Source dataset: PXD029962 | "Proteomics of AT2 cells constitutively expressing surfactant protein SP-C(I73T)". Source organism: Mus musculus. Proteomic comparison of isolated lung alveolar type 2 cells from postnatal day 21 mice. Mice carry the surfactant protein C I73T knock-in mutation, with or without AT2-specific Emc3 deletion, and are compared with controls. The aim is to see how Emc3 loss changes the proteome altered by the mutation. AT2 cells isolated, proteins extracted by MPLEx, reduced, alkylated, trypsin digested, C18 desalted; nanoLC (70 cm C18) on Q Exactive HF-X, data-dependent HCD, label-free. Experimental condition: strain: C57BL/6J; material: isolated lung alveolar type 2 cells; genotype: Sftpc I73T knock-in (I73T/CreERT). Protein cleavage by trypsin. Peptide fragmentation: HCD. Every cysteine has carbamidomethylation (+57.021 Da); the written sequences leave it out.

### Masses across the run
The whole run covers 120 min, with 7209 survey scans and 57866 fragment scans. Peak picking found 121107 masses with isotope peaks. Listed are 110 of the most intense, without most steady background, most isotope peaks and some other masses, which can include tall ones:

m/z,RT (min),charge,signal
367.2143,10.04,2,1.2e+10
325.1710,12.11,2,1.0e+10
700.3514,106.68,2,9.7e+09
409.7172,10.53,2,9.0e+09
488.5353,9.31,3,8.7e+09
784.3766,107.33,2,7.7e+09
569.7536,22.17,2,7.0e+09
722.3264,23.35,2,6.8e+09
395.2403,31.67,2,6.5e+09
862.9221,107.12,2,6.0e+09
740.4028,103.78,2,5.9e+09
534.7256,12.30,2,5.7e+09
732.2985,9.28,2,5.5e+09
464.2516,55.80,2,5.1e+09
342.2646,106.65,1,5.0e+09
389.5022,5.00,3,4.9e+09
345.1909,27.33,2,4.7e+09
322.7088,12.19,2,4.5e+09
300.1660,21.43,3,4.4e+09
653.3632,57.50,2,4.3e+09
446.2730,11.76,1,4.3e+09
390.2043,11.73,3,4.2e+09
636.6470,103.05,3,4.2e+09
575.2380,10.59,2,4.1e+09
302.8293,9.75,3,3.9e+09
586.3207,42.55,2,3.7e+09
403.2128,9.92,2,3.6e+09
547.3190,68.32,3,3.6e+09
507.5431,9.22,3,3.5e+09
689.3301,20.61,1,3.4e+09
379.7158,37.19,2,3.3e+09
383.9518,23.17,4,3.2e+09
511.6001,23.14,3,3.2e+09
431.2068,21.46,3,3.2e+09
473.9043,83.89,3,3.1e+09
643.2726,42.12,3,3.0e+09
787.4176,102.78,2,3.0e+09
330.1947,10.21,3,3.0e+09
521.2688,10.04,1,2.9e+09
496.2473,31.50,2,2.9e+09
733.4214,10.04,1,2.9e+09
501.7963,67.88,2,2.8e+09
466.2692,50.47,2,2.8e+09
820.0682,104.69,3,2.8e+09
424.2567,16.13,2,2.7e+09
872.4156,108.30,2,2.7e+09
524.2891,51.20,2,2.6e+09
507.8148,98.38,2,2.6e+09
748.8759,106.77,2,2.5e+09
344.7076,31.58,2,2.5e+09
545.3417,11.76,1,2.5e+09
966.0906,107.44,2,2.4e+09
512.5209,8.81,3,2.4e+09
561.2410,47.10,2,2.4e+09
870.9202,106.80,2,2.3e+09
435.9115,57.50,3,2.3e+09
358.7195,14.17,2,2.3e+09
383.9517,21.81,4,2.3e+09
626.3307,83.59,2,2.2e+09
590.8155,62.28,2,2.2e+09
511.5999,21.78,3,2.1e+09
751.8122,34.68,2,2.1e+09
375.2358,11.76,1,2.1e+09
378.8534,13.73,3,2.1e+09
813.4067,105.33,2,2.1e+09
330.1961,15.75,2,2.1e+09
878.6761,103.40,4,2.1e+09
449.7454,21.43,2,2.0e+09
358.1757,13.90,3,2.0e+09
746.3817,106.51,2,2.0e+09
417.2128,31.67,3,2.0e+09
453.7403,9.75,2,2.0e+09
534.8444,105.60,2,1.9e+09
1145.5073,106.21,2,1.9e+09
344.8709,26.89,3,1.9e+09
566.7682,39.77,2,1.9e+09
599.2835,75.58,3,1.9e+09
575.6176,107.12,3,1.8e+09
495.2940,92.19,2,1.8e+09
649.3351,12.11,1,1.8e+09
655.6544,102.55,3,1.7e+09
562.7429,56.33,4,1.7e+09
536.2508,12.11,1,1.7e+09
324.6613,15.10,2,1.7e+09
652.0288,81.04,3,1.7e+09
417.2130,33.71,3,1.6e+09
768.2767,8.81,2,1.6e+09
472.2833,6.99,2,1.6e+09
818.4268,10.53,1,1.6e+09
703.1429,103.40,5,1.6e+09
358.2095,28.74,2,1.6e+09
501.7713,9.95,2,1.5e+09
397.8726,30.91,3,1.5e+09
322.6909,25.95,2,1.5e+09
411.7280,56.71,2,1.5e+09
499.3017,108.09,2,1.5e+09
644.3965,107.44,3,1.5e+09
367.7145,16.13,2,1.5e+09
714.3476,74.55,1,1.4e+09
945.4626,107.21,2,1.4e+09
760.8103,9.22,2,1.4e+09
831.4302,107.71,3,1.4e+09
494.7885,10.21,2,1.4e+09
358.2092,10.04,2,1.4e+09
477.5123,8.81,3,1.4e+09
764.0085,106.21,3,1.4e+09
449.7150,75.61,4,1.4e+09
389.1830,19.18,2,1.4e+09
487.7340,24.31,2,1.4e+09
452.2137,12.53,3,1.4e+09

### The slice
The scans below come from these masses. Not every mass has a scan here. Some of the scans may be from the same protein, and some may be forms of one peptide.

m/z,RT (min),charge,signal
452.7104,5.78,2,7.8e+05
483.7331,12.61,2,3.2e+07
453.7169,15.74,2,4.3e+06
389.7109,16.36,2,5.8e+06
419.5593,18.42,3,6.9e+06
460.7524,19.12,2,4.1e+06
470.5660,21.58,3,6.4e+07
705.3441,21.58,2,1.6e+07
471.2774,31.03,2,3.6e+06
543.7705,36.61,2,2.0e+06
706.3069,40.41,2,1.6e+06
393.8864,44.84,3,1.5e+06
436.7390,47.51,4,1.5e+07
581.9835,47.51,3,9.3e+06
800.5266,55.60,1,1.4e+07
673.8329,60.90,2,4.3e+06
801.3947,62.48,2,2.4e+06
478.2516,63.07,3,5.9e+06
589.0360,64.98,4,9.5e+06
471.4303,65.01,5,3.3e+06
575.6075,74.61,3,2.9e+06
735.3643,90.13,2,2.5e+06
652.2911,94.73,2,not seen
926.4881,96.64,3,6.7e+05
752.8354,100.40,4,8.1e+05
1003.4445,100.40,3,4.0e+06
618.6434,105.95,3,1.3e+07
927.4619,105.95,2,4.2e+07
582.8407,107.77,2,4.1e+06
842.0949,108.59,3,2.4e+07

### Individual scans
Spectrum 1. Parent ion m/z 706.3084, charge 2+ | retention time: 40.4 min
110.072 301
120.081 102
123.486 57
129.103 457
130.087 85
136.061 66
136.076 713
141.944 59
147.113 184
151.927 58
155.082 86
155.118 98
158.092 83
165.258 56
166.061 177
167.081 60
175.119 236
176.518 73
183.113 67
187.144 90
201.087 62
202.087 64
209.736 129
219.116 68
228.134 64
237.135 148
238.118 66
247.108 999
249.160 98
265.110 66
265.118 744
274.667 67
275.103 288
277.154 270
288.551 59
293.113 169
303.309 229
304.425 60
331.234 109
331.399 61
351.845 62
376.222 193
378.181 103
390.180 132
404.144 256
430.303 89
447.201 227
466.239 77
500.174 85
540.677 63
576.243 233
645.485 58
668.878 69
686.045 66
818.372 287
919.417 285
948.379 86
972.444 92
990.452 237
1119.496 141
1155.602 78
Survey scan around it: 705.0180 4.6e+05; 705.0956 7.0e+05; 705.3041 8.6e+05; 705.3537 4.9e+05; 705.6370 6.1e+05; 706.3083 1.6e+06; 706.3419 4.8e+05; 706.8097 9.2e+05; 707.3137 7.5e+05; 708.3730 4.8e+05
Peaks accounted for: nothing assigned
Suggested sequence: unknown

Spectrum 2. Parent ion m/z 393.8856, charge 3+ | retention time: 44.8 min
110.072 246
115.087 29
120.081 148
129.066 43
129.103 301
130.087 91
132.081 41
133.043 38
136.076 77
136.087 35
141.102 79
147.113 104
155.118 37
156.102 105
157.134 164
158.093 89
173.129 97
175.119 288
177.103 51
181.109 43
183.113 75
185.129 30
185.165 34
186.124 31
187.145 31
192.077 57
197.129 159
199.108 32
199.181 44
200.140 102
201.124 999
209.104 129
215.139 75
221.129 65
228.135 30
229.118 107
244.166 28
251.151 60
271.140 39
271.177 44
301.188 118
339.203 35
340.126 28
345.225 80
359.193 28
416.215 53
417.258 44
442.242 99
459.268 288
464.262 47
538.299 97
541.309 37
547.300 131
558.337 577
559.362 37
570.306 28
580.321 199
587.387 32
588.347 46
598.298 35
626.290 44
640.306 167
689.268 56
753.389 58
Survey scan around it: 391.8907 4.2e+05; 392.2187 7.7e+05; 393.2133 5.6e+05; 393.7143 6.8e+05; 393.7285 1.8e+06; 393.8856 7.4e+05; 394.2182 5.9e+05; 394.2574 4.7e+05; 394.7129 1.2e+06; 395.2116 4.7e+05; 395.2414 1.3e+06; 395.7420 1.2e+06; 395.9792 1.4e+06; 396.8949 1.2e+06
Peaks accounted for: 147.11: y1, 244.17: y2, 301.19: y3, 416.22: y4, 640.31: y6, 753.39: y7, 129.10: y1-H2O, 130.09: y1-NH3, 215.14: a2, 110.07: imm(H)
Suggested sequence: ELAIISHDGPK (high, 90%)
From: Dynein, axonemal, heavy chain 9 (Dnah9, B1AR51)

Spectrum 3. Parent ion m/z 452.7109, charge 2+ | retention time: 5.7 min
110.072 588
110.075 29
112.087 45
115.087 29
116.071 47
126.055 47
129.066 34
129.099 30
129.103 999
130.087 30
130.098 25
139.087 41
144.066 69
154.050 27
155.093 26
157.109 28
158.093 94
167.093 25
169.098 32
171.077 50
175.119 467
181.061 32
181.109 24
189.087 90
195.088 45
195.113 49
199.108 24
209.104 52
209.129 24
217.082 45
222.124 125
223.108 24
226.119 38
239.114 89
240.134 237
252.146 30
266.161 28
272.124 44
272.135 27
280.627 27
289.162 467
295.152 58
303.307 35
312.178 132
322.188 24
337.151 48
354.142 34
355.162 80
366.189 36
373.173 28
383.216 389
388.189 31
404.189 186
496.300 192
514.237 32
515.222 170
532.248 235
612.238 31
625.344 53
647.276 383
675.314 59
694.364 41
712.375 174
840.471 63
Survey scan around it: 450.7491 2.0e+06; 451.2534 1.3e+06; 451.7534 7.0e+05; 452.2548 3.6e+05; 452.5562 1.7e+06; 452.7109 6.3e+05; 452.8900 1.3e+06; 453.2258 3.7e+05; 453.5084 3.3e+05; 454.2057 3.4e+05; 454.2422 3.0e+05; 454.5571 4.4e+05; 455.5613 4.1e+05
Peaks accounted for: 175.12: y1, 289.16: y2, 532.25: y4, 647.28: y5, 373.17: b3, 157.11: y1-H2O, 158.09: y1-NH3, 272.14: y2-NH3, 514.24: y4-H2O, 515.22: y4-NH3, 240.13: b2-H2O, 355.16: b3-H2O, 112.09: imm(R-NH3)
Suggested sequence: KEDENNR (high, 90%)
From: Protein HEXIM1 (Hexim1, Q8R409)

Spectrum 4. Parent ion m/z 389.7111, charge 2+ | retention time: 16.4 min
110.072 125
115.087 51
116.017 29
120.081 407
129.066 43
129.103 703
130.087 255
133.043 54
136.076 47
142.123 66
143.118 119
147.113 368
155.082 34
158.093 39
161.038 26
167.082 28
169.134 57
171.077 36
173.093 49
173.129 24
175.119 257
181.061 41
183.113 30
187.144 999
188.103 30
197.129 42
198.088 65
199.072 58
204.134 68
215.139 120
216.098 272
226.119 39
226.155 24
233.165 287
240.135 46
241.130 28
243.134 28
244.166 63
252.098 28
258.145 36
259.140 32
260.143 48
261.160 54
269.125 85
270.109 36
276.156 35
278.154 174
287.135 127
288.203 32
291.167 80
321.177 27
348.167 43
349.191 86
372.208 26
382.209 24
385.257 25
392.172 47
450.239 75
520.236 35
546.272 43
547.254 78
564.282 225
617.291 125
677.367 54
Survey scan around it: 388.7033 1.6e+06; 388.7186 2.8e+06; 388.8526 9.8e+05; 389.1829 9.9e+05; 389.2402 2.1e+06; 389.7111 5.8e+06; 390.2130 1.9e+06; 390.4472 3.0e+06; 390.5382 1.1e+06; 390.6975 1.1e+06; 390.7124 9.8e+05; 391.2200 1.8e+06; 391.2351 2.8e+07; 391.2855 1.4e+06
Peaks accounted for: 147.11: y1, 278.15: y2, 349.19: y3, 450.24: y4, 564.28: y5, 677.37: y6, 215.14: b2, 129.10: y1-H2O, 130.09: y1-NH3, 260.14: y2-H2O, 546.27: y5-H2O, 547.25: y5-NH3, 197.13: b2-H2O, 187.14: a2, 269.13: NTA-H2O internal, 287.14: NTA internal
Suggested sequence: TLNTAMK (very high, 99%)
From: Ropporin-1-like protein (Ropn1l, Q9EQ00)

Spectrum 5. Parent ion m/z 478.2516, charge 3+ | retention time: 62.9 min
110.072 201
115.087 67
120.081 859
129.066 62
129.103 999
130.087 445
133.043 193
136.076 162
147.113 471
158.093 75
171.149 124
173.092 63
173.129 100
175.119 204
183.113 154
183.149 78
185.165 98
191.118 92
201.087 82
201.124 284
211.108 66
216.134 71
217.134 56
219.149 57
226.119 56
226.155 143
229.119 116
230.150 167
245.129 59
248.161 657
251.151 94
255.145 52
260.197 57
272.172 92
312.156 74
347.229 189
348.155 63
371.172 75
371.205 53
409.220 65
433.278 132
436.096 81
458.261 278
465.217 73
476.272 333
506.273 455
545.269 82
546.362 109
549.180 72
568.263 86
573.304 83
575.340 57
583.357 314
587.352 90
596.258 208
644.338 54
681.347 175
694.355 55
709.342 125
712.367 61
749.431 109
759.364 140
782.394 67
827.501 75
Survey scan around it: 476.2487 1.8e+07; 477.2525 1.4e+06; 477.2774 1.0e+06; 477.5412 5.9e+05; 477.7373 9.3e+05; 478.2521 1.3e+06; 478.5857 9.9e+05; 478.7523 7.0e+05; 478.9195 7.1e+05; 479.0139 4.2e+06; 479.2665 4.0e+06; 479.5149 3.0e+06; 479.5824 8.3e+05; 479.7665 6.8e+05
Peaks accounted for: 175.12: y1, 409.22: y3, 506.27: y4, 583.36: b5, 158.09: y1-NH3, 245.13: y2-NH3, 226.16: b4-NH3^2, 749.43: b7-H2O, 185.17: a2, 312.16: VDP internal, 371.21: RVD internal, 120.08: imm(F), 133.04: imm(C(cam))
Suggested sequence: VIRVDPSCPFSR (high, 90%)
From: Protein mono-ADP-ribosyltransferase PARP3 (Parp3, Q3ULW8)

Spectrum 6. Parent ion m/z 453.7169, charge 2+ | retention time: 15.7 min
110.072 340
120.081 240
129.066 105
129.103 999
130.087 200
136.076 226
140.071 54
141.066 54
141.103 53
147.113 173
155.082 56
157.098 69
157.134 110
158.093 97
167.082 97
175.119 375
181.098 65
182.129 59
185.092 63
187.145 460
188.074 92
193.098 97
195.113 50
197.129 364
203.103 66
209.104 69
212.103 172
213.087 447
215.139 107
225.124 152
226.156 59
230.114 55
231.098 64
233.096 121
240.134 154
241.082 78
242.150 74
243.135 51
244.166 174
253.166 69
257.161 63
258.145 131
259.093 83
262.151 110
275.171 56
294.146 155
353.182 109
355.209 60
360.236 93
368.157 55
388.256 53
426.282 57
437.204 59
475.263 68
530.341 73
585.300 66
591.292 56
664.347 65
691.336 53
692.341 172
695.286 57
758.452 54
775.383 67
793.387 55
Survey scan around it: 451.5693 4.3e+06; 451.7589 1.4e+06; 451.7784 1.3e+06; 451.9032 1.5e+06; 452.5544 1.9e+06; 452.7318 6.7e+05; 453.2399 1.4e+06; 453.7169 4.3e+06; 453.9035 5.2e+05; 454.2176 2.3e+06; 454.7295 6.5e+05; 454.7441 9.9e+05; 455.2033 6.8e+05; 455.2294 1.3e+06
Peaks accounted for: 147.11: y1, 275.17: y2, 388.26: y3, 775.38: y6, 129.10: y1-H2O, 130.09: y1-NH3, 257.16: y2-H2O, 258.15: y2-NH3, 233.10: a2
Suggested sequence: MEEELQK (high, 90%)
From: Testis-specific gene 10 protein (Tsga10, Q6NY15) (or a close relative)

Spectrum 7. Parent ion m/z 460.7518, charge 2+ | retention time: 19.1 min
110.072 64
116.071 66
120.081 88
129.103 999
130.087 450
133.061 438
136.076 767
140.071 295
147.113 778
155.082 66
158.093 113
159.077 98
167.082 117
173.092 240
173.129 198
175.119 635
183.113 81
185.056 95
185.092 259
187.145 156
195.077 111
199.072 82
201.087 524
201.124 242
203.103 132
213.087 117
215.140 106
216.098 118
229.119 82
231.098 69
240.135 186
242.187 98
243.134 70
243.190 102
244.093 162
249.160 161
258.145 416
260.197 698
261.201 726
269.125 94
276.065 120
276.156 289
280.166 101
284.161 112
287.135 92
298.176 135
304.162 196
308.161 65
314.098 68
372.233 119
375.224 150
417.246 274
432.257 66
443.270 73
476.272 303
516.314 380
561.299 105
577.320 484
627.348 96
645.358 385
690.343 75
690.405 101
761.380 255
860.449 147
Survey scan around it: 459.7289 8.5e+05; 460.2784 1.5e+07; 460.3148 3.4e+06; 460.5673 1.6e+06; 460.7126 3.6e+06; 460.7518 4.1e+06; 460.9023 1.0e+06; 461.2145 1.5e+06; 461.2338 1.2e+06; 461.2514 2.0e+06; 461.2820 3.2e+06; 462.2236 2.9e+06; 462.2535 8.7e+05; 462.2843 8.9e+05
Peaks accounted for: 147.11: y1, 276.16: y2, 375.22: y3, 476.27: y4, 577.32: y5, 690.41: y6, 231.10: b2, 129.10: y1-H2O, 130.09: y1-NH3, 258.15: y2-H2O, 213.09: b2-H2O, 203.10: a2
Suggested sequence: ETITTVEK (very high, 99%)
From: Testis-specific gene 10 protein (Tsga10, Q6NY15)

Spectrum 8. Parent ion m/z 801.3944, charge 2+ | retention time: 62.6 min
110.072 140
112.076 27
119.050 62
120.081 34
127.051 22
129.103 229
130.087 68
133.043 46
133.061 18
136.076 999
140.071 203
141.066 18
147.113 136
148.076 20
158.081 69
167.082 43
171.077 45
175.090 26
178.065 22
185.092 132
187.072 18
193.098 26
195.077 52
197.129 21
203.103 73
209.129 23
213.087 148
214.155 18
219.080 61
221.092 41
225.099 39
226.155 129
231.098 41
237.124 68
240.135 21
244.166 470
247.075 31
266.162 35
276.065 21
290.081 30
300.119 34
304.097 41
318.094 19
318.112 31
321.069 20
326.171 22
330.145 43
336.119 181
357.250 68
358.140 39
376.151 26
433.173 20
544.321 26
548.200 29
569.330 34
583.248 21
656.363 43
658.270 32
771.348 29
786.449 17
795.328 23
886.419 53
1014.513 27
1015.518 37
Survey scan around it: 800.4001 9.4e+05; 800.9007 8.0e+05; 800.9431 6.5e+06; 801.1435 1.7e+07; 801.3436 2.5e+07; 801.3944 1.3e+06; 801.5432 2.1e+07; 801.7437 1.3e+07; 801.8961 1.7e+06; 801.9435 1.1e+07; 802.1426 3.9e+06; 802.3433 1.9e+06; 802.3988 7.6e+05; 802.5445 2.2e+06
Peaks accounted for: 544.32: y5, 786.45: y7, 1015.52: y9, 214.16: a2
Suggested sequence: QLDETNDELGQIAR (low, 60%) or other (low, 40%)
From: Testis-specific gene 10 protein (Tsga10, Q6NY15), if the peptide is right

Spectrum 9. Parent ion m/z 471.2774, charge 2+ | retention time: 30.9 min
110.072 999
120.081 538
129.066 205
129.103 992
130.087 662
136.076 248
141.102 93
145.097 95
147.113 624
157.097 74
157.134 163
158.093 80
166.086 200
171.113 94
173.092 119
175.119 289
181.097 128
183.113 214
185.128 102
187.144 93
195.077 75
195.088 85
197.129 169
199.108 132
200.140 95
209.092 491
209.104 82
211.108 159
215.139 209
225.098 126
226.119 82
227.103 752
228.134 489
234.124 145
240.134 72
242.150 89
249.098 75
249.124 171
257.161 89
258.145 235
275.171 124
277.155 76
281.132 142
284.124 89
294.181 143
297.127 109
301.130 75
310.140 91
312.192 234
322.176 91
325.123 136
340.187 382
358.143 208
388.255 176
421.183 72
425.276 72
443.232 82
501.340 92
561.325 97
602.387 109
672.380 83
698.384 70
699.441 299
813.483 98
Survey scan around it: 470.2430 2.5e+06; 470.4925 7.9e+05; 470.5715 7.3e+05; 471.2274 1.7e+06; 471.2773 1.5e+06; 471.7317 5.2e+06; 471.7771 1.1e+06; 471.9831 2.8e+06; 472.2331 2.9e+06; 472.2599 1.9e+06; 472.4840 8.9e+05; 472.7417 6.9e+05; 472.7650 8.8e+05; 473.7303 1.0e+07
Peaks accounted for: 147.11: y1, 275.17: y2, 388.26: y3, 501.34: y4, 602.39: y5, 699.44: y6, 813.48: y7, 129.07: b2, 129.10: y1-H2O, 130.09: y1-NH3, 257.16: y2-H2O, 258.15: y2-NH3, 225.10: b3-H2O, 294.18: PTL-H2O internal, 312.19: PTL internal, 425.28: PTLL internal
Suggested sequence: GANPTLLQK (very high, 99%)
From: Thioredoxin domain-containing protein 6 (Nme9, A0A1L1SUL6)

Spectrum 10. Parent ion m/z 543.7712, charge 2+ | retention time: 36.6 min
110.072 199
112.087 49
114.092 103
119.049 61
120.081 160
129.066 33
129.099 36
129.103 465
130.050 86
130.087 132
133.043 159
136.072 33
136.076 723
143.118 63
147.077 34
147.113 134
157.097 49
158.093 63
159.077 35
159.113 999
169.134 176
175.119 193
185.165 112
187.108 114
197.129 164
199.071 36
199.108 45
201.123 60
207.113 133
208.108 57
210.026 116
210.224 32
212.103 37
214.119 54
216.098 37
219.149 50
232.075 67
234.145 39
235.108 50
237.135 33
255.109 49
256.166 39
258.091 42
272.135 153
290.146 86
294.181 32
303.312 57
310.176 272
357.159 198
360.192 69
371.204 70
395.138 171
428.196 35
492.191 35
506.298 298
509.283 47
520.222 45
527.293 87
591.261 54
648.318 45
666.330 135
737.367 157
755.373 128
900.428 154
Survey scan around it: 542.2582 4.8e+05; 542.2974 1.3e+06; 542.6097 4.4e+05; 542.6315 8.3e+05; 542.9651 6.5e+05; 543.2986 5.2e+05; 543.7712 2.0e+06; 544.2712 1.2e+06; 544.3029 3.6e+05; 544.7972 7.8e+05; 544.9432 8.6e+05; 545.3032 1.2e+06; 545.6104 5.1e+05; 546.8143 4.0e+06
Peaks accounted for: 147.11: y1, 310.18: y2, 506.30: y4, 666.33: y5, 737.37: y6, 900.43: y7, 187.11: b2, 129.10: y1-H2O, 130.09: y1-NH3, 159.11: a2, 169.13: PV-CO internal, 197.13: PV internal, 207.11: YA-CO internal, 232.08: AC internal, 235.11: YA internal, 258.09: CP internal, 357.16: CPV internal, 360.19: PVY internal, 395.14: YAC internal, 428.20: ACPV internal, 492.19: YACP internal, 520.22: CPVY internal, 133.04: imm(C(cam)), 136.08: imm(Y)
Suggested sequence: SVYACPVYK (very high, 99%)
From: Dynein, axonemal, heavy chain 9 (Dnah9, B1AR51)

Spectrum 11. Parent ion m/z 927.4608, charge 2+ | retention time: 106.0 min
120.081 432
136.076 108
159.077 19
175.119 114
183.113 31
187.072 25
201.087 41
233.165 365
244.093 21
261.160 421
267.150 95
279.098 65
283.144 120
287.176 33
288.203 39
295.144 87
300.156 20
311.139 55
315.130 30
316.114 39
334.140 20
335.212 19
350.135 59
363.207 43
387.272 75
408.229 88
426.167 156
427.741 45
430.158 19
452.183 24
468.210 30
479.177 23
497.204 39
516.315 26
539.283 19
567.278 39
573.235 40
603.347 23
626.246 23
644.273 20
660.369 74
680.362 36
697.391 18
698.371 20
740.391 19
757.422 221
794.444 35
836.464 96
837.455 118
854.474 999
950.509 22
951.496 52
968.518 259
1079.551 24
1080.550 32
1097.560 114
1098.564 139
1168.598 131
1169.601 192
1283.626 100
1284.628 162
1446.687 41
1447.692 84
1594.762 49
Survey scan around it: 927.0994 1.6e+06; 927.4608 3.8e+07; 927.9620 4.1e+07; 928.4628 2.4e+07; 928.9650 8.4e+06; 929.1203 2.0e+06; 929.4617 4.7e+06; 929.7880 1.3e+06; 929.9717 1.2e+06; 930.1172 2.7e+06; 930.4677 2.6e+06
Peaks accounted for: 175.12: y1, 288.20: y2, 387.27: y3, 516.32: y4, 603.35: y5, 660.37: y6, 757.42: y7, 854.47: y8, 427.74: y8^2, 968.52: y9, 1097.56: y10, 1168.60: y11, 1283.63: y12, 1446.69: y13, 261.16: b2, 408.23: b3, 740.39: y7-NH3, 836.46: y8-H2O, 837.46: y8-NH3, 950.51: y9-H2O, 951.50: y9-NH3, 1079.55: y10-H2O, 233.17: a2, 159.08: DA-CO internal, 187.07: DA internal, 201.09: AE internal, 244.09: EN internal, 267.15: FF-CO internal, 279.10: YD internal, 283.14: FY-CO internal, 295.14: FF internal, 311.14: FY internal, 315.13: AEN internal, 316.11: DAE internal, 350.14: YDA internal, 426.17: FYD internal, 430.16: DAEN internal, 468.21: PPGSE internal, 479.18: YDAE internal, 497.20: FYDA internal, 567.28: PPGSEV internal, 573.24: FFYD internal, 120.08: imm(F), 136.08: imm(Y), 1080.55: y10-H2O 13C, 1098.56: y10 13C
Suggested sequence: IFFYDAENPPGSEVLR (very high, 99%)
From: Serum paraoxonase/arylesterase 1 (Pon1, P52430)

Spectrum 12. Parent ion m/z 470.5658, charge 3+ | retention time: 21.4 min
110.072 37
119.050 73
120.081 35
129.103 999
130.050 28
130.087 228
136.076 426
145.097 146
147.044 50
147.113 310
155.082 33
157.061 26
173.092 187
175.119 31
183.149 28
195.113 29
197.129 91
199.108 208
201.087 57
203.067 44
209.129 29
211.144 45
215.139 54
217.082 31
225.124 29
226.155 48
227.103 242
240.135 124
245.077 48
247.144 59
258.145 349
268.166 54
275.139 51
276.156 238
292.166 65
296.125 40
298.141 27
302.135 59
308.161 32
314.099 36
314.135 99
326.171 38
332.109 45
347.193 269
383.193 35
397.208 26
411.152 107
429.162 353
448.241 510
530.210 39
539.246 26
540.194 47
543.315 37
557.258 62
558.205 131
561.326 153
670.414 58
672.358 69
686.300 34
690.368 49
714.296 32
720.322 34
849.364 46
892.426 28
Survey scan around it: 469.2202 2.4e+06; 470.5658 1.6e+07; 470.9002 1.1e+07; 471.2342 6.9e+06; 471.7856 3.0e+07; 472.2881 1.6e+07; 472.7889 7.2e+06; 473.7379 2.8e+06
Peaks accounted for: 147.11: y1, 276.16: y2, 347.19: y3, 448.24: y4, 561.33: y5, 690.37: y6, 892.43: y8, 292.17: b2, 195.11: b3^2, 720.32: b6, 849.36: b7, 129.10: y1-H2O, 130.09: y1-NH3, 258.15: y2-H2O, 543.32: y5-H2O, 672.36: y6-H2O, 275.14: b2-NH3, 145.10: TA-CO internal, 155.08: TA-H2O internal, 173.09: TA internal, 197.13: LT-H2O internal, 199.11: PE-CO internal, 201.09: AE internal, 203.07: SD internal, 215.14: LT internal, 217.08: ES internal, 226.16: KP internal, 227.10: PE internal, 245.08: DE internal, 296.13: PES-H2O internal, 302.14: TAE internal, 314.10: ESD-H2O internal, 314.14: PES internal, 332.11: ESD internal, 429.16: PESD internal, 558.21: PESDE internal, 136.08: imm(Y)
Suggested sequence: YKPESDELTAEK (very high, 99%)
From: Protein disulfide-isomerase (P4hb, P09103)

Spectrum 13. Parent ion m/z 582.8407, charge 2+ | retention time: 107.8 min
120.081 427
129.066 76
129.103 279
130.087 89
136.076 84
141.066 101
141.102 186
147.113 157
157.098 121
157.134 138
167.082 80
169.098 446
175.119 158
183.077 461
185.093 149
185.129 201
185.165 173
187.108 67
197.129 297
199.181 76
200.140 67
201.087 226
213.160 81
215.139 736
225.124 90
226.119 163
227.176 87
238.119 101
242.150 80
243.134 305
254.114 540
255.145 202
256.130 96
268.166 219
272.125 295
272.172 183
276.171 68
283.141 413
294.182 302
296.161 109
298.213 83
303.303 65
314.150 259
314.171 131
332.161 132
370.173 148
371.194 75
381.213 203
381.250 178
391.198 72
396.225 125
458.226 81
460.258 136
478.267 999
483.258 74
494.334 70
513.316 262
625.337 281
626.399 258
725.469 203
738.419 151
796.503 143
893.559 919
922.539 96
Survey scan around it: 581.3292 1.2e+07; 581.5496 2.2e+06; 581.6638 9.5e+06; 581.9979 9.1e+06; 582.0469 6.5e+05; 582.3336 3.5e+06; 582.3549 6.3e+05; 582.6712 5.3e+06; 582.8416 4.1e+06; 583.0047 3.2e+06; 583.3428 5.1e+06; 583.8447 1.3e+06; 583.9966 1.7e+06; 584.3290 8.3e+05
Peaks accounted for: 147.11: y1, 294.18: y2, 381.21: y3, 478.27: y4, 625.34: y5, 738.42: y6, 922.54: y8, 243.13: b2, 314.17: b3, 129.10: y1-H2O, 130.09: y1-NH3, 276.17: y2-H2O, 460.26: y4-H2O, 225.12: b2-H2O, 296.16: b3-H2O, 215.14: a2, 298.21: LAL internal, 314.15: FPS-H2O internal, 332.16: FPS internal, 120.08: imm(F)
Suggested sequence: ELALLFPSFK (very high, 99%)
From: Thioredoxin domain-containing protein 6 (Nme9, A0A1L1SUL6)

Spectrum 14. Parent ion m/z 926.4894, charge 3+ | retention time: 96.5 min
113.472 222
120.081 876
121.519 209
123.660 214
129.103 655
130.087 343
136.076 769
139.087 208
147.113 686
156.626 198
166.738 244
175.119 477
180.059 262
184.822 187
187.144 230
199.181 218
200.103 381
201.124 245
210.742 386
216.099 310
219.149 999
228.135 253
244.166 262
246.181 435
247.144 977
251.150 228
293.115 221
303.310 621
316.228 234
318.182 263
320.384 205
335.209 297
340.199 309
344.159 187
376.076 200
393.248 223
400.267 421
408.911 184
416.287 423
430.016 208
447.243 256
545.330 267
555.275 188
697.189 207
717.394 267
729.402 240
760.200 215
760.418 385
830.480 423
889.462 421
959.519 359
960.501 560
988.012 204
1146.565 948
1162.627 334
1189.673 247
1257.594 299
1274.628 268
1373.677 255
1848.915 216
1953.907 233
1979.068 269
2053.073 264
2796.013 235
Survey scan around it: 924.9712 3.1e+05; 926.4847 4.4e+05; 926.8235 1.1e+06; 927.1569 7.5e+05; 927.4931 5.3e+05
Peaks accounted for: 147.11: y1, 246.18: y2, 416.29: y4, 545.33: y5, 760.42: y7, 889.46: y8, 960.50: y9, 1146.57: y11, 1274.63: y12, 247.14: b2, 318.18: b3, 1162.63: b10, 129.10: y1-H2O, 130.09: y1-NH3, 1257.59: y12-NH3, 988.01: y18-H2O^2, 219.15: a2, 200.10: AQ internal, 216.10: SQ internal, 228.14: VQ internal, 340.20: PNK internal, 717.39: PNKYTL internal, 120.08: imm(F), 136.08: imm(Y)
Suggested sequence: FVAQPNKYTLIEVQGEAESQEAVVK (very high, 99%)
From: Protein mono-ADP-ribosyltransferase PARP3 (Parp3, Q3ULW8)

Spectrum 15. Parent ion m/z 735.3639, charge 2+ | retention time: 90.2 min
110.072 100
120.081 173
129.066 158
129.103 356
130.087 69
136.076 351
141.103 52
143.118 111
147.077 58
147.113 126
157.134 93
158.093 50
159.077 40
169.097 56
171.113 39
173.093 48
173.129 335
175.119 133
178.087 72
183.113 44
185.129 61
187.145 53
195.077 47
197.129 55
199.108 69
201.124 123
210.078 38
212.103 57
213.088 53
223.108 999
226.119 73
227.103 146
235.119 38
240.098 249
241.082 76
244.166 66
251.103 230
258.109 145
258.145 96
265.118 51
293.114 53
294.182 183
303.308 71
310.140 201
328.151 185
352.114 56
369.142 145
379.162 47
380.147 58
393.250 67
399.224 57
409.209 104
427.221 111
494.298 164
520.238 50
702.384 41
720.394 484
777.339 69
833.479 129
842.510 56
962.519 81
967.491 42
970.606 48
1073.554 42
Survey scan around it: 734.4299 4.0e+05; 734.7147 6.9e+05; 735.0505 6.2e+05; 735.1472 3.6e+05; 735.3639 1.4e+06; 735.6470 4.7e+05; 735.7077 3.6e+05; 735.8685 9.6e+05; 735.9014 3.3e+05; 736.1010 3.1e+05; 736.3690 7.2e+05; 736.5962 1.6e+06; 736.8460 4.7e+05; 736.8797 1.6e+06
Peaks accounted for: 147.11: y1, 294.18: y2, 393.25: y3, 494.30: y4, 720.39: y6, 833.48: y7, 962.52: y8, 251.10: b2, 380.15: b3, 129.10: y1-H2O, 130.09: y1-NH3, 702.38: y6-H2O, 1073.55: y9-NH3, 223.11: a2, 173.13: TV-CO internal, 183.11: TV-H2O internal, 199.11: PE-CO internal, 201.12: TV internal, 227.10: PE internal, 240.10: EQ-H2O internal, 258.11: EQ internal, 265.12: YE-CO internal, 293.11: YE internal, 310.14: PET-H2O internal, 328.15: PET internal, 427.22: PETV internal, 120.08: imm(F), 136.08: imm(Y)
Suggested sequence: SYEQELPETVFK (very high, 99%)
From: Dynein, axonemal, heavy chain 9 (Dnah9, B1AR51)

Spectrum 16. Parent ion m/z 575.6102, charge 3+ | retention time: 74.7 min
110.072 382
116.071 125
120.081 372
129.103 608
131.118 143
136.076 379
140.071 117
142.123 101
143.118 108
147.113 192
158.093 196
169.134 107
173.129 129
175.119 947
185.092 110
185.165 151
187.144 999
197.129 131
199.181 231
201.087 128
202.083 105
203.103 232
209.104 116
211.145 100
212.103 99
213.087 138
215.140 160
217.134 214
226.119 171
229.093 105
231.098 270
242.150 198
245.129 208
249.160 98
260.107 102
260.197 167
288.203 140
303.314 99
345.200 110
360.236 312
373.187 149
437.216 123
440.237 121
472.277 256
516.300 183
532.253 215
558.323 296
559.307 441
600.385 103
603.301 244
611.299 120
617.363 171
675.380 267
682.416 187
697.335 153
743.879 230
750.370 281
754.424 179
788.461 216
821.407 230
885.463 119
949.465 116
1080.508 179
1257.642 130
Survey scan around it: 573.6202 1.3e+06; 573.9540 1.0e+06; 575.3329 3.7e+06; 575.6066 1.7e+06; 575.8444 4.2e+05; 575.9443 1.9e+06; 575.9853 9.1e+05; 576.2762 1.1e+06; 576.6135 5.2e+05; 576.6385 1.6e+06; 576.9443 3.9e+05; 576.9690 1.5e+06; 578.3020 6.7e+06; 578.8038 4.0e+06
Peaks accounted for: 175.12: y1, 440.24: y3, 603.30: y4, 750.37: y5, 821.41: y6, 949.47: y7, 1080.51: y8, 215.14: b2, 158.09: y1-NH3, 197.13: b2-H2O, 187.14: a2, 110.07: imm(H), 120.08: imm(F), 136.08: imm(Y)
Suggested sequence: TLTEAEMQAFYQHR (very high, 99%)
From: Thioredoxin domain-containing protein 6 (Nme9, A0A1L1SUL6)
Apparently also in the isolation window: KNNIPFQMHTVELR, charge 3, m/z 576.31; its peaks: 288.20: y2, 617.36: y5, 754.42: y6, 885.46: y7, 1257.64: y10

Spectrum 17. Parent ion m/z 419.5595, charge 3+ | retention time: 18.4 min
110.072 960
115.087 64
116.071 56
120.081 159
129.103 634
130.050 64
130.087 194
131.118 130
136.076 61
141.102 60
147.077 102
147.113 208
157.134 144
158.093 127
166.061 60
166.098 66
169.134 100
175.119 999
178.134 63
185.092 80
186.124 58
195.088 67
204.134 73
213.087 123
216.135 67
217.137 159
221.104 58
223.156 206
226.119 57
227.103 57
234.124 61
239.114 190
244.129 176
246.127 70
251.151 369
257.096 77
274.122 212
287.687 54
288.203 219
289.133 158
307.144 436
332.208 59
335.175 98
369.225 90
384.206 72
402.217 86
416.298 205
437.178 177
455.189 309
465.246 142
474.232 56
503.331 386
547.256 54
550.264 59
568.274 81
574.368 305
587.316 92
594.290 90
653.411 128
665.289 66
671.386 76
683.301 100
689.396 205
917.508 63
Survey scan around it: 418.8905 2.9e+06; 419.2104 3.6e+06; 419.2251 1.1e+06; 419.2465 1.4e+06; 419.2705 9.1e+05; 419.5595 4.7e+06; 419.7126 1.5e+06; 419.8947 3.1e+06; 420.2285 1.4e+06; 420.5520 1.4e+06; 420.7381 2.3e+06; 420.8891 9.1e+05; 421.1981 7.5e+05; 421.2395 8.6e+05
Peaks accounted for: 175.12: y1, 288.20: y2, 416.30: y3, 503.33: y4, 574.37: y5, 287.69: y5^2, 689.40: y6, 917.51: y8, 239.11: b2, 455.19: b4, 568.27: b5, 683.30: b6, 158.09: y1-NH3, 671.39: y6-H2O, 221.10: b2-H2O, 437.18: b4-H2O, 550.26: b5-H2O, 665.29: b6-H2O, 216.14: SK internal, 110.07: imm(H)
Suggested sequence: HTTDLDASKIR (very high, 99%)
From: Creatine kinase U-type, mitochondrial (Ckmt1, P30275)

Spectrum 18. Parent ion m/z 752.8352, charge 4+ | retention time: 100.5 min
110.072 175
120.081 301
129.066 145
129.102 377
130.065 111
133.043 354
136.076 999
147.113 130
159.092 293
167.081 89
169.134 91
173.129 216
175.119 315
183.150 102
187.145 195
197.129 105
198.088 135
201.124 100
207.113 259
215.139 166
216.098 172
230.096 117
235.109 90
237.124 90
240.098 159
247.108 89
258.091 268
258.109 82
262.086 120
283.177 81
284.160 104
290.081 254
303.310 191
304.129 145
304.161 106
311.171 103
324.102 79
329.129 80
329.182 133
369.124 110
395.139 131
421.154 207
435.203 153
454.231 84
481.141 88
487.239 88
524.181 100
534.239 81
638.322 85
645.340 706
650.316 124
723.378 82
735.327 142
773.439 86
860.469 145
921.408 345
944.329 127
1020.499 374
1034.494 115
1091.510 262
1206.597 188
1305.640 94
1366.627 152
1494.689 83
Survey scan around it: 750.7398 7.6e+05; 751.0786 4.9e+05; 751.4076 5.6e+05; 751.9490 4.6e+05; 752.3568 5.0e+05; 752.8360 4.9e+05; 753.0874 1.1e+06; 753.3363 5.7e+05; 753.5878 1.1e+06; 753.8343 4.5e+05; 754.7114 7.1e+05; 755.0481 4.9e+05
Peaks accounted for: 175.12: y1, 304.16: y2, 435.20: y3, 645.34: y5, 773.44: y6, 860.47: y7, 1020.50: y8, 1206.60: y10, 1366.63: y11, 1494.69: y12, 235.11: b2, 395.14: b3, 524.18: b4, 944.33: b7, 207.11: a2, 311.17: INT-H2O internal, 329.18: INT internal, 421.15: PCY internal, 534.24: PCYI internal, 133.04: imm(C(cam)), 136.08: imm(Y)
Suggested sequence: AYCEPCYINTLEQCSVCSKPIMER (very high, 99%)
From: Lipoma-preferred partner homolog (Lpp, Q8BFW7)

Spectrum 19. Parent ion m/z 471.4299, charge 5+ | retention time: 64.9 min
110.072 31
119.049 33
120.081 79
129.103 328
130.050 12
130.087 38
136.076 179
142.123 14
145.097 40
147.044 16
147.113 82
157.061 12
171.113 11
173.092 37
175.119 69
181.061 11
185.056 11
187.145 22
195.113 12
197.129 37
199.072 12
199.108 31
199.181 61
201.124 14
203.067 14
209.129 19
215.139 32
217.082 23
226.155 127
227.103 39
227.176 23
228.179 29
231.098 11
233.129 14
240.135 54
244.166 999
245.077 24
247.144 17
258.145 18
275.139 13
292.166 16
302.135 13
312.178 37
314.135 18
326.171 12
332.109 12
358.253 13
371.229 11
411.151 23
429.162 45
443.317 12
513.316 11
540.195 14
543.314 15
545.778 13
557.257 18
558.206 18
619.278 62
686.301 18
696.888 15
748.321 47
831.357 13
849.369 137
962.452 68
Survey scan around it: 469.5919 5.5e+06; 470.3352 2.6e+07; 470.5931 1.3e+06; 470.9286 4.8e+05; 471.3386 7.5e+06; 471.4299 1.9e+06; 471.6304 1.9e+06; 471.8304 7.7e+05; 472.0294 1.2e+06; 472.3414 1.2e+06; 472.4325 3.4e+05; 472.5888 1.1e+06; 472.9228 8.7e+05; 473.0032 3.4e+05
Compared with scan 12, the neutral mass is about 943.44 Da heavier. Shared peaks include that scan's b2, b3^2 and b7.
Peaks accounted for: 175.12: y1, 312.18: y2, 619.28: y4, 748.32: y5, 545.78: y8^2, 292.17: b2, 195.11: b3^2, 849.37: b7, 962.45: b8, 275.14: b2-NH3, 831.36: b7-H2O, 302.14: TAE internal, 314.14: PES internal, 332.11: ESD internal, 371.23: EKI internal, 429.16: PESD internal, 558.21: PESDE internal, 110.07: imm(H), 120.08: imm(F), 136.08: imm(Y)
Suggested sequence: YKPESDELTAEKITEFCHR (very high, 99%)
From: Protein disulfide-isomerase (P4hb, P09103)

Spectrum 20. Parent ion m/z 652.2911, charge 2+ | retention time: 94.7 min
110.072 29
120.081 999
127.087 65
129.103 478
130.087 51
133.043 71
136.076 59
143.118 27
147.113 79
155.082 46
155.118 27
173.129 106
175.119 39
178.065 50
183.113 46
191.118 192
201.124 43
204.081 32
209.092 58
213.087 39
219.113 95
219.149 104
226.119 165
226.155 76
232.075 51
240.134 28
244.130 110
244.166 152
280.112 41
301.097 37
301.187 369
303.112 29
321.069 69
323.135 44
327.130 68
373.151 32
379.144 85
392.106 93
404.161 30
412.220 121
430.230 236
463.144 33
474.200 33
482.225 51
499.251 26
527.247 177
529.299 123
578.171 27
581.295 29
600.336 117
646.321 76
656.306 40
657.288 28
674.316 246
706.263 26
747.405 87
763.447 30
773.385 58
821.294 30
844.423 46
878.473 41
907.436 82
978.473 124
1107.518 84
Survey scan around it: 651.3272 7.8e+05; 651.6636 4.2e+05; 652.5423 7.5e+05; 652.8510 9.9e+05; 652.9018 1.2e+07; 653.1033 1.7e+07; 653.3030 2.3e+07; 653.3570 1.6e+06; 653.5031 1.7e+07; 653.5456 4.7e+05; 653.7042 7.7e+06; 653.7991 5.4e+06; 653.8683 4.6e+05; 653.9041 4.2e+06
Peaks accounted for: nothing assigned
Suggested sequence: unknown

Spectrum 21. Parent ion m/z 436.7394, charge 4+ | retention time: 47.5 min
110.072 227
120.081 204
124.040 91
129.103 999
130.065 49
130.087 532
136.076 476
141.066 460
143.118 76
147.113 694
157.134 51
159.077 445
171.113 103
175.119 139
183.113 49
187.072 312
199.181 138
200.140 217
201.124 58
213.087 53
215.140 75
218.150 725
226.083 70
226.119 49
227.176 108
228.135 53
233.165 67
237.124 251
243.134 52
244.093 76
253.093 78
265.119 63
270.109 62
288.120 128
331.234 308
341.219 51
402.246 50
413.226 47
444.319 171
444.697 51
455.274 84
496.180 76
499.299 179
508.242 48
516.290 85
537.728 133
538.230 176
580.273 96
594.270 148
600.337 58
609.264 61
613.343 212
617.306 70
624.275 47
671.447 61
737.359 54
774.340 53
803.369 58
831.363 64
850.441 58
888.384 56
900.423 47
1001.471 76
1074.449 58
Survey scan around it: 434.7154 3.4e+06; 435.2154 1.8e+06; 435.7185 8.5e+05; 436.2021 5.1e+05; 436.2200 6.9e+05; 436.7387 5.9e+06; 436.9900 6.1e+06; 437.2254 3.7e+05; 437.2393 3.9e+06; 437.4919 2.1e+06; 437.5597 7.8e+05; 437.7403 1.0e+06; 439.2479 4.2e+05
Peaks accounted for: 147.11: y1, 218.15: y2, 331.23: y3, 444.32: y4, 671.45: y6, 171.11: b2, 594.27: b10^2, 129.10: y1-H2O, 130.09: y1-NH3, 200.14: y2-H2O, 201.12: y2-NH3, 143.12: a2, 270.11: GET-H2O internal, 288.12: GET internal, 341.22: NII internal, 496.18: DHEN internal, 508.24: TYKD internal, 110.07: imm(H), 136.08: imm(Y)
Suggested sequence: LGETYKDHENIIIAK (very high, 99%)
From: Protein disulfide-isomerase (P4hb, P09103)

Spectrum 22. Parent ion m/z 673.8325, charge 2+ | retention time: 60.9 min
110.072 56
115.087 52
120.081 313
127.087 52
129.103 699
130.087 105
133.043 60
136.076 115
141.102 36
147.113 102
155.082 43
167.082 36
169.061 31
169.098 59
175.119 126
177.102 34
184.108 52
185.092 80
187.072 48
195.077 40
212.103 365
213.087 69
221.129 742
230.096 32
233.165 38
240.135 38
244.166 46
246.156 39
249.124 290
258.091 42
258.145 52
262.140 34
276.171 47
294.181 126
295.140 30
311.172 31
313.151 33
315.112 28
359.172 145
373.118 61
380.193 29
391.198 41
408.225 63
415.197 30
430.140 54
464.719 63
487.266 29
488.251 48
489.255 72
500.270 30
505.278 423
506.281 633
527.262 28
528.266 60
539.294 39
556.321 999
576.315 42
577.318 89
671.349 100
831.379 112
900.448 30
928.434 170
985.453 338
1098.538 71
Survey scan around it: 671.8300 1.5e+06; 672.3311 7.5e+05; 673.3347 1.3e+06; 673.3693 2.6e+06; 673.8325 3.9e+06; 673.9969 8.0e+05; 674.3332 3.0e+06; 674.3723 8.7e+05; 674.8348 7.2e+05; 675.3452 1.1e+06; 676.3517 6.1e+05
Peaks accounted for: 175.12: y1, 246.16: y2, 556.32: y5, 671.35: y6, 831.38: y7, 928.43: y8, 464.72: y8^2, 985.45: y9, 1098.54: y10, 249.12: b2, 539.29: y5-NH3, 221.13: a2, 127.09: GP-CO internal, 155.08: GP internal, 184.11: PN-CO internal, 185.09: DP-CO internal, 212.10: PN internal, 213.09: DP internal, 230.10: PC-CO internal, 258.09: PC internal, 311.17: PNV internal, 315.11: GPC internal, 373.12: PCD internal, 430.14: GPCD internal, 120.08: imm(F), 133.04: imm(C(cam))
Suggested sequence: TFLGPCDPNVAR (very high, 99%)
From: Thioredoxin domain-containing protein 6 (Nme9, A0A1L1SUL6)

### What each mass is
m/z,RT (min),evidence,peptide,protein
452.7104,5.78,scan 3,KEDENNR,Hexim1
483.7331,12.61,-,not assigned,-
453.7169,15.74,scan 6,MEEELQK,Tsga10 (or a close relative)
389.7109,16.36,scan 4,TLNTAMK,Ropn1l
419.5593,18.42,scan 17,HTTDLDASKIR,Ckmt1
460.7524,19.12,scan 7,ETITTVEK,Tsga10
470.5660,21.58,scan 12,YKPESDELTAEK,P4hb
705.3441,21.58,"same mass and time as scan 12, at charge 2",YKPESDELTAEK,P4hb
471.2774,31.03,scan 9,GANPTLLQK,Nme9
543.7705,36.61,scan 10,SVYACPVYK,Dnah9
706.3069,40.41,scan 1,not assigned,-
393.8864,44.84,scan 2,ELAIISHDGPK,Dnah9
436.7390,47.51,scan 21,LGETYKDHENIIIAK,P4hb
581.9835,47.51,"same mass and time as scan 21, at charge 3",LGETYKDHENIIIAK,P4hb
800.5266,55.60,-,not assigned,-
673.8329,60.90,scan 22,TFLGPCDPNVAR,Nme9
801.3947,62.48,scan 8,QLDETNDELGQIAR (uncertain),"Tsga10, if the peptide is right"
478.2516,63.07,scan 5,VIRVDPSCPFSR,Parp3
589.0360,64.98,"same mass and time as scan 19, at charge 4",YKPESDELTAEKITEFCHR,P4hb
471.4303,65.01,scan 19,YKPESDELTAEKITEFCHR,P4hb
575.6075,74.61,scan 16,TLTEAEMQAFYQHR,Nme9
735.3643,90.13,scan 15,SYEQELPETVFK,Dnah9
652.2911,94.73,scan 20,not assigned,-
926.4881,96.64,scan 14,FVAQPNKYTLIEVQGEAESQEAVVK,Parp3
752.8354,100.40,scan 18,AYCEPCYINTLEQCSVCSKPIMER,Lpp
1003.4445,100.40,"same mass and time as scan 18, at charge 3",AYCEPCYINTLEQCSVCSKPIMER,Lpp
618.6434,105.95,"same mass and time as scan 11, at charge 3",IFFYDAENPPGSEVLR,Pon1
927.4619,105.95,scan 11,IFFYDAENPPGSEVLR,Pon1
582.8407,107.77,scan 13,ELALLFPSFK,Nme9
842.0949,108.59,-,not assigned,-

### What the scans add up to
- Scans 2, 10 and 15: 3 peptides of Dynein, axonemal, heavy chain 9 (Dnah9, B1AR51). These scans cover residues 1176-1187, 2210-2220 and 4442-4450 of its 4484 residues.
- Scans 5 and 14: 2 peptides of Protein mono-ADP-ribosyltransferase PARP3 (Parp3, Q3ULW8). These scans cover residues 43-54 and 140-164 of its 533 residues.
- Scans 6 and 7: 2 peptides of Testis-specific gene 10 protein (Tsga10, Q6NY15). These scans cover residues 170-177 and 490-496 of its 697 residues. 1 of the peptides could also come from a close relative. Scan 8 may belong here too.
- Scans 9, 13, 16 and 22: 4 peptides of Thioredoxin domain-containing protein 6 (Nme9, A0A1L1SUL6). These scans cover residues 99-107, 196-209, 247-258 and 290-299 of its 329 residues.
- Scans 12, 19 and 21: 3 peptides of Protein disulfide-isomerase (P4hb, P09103). These scans cover residues 329-347 and 412-426 of its 509 residues.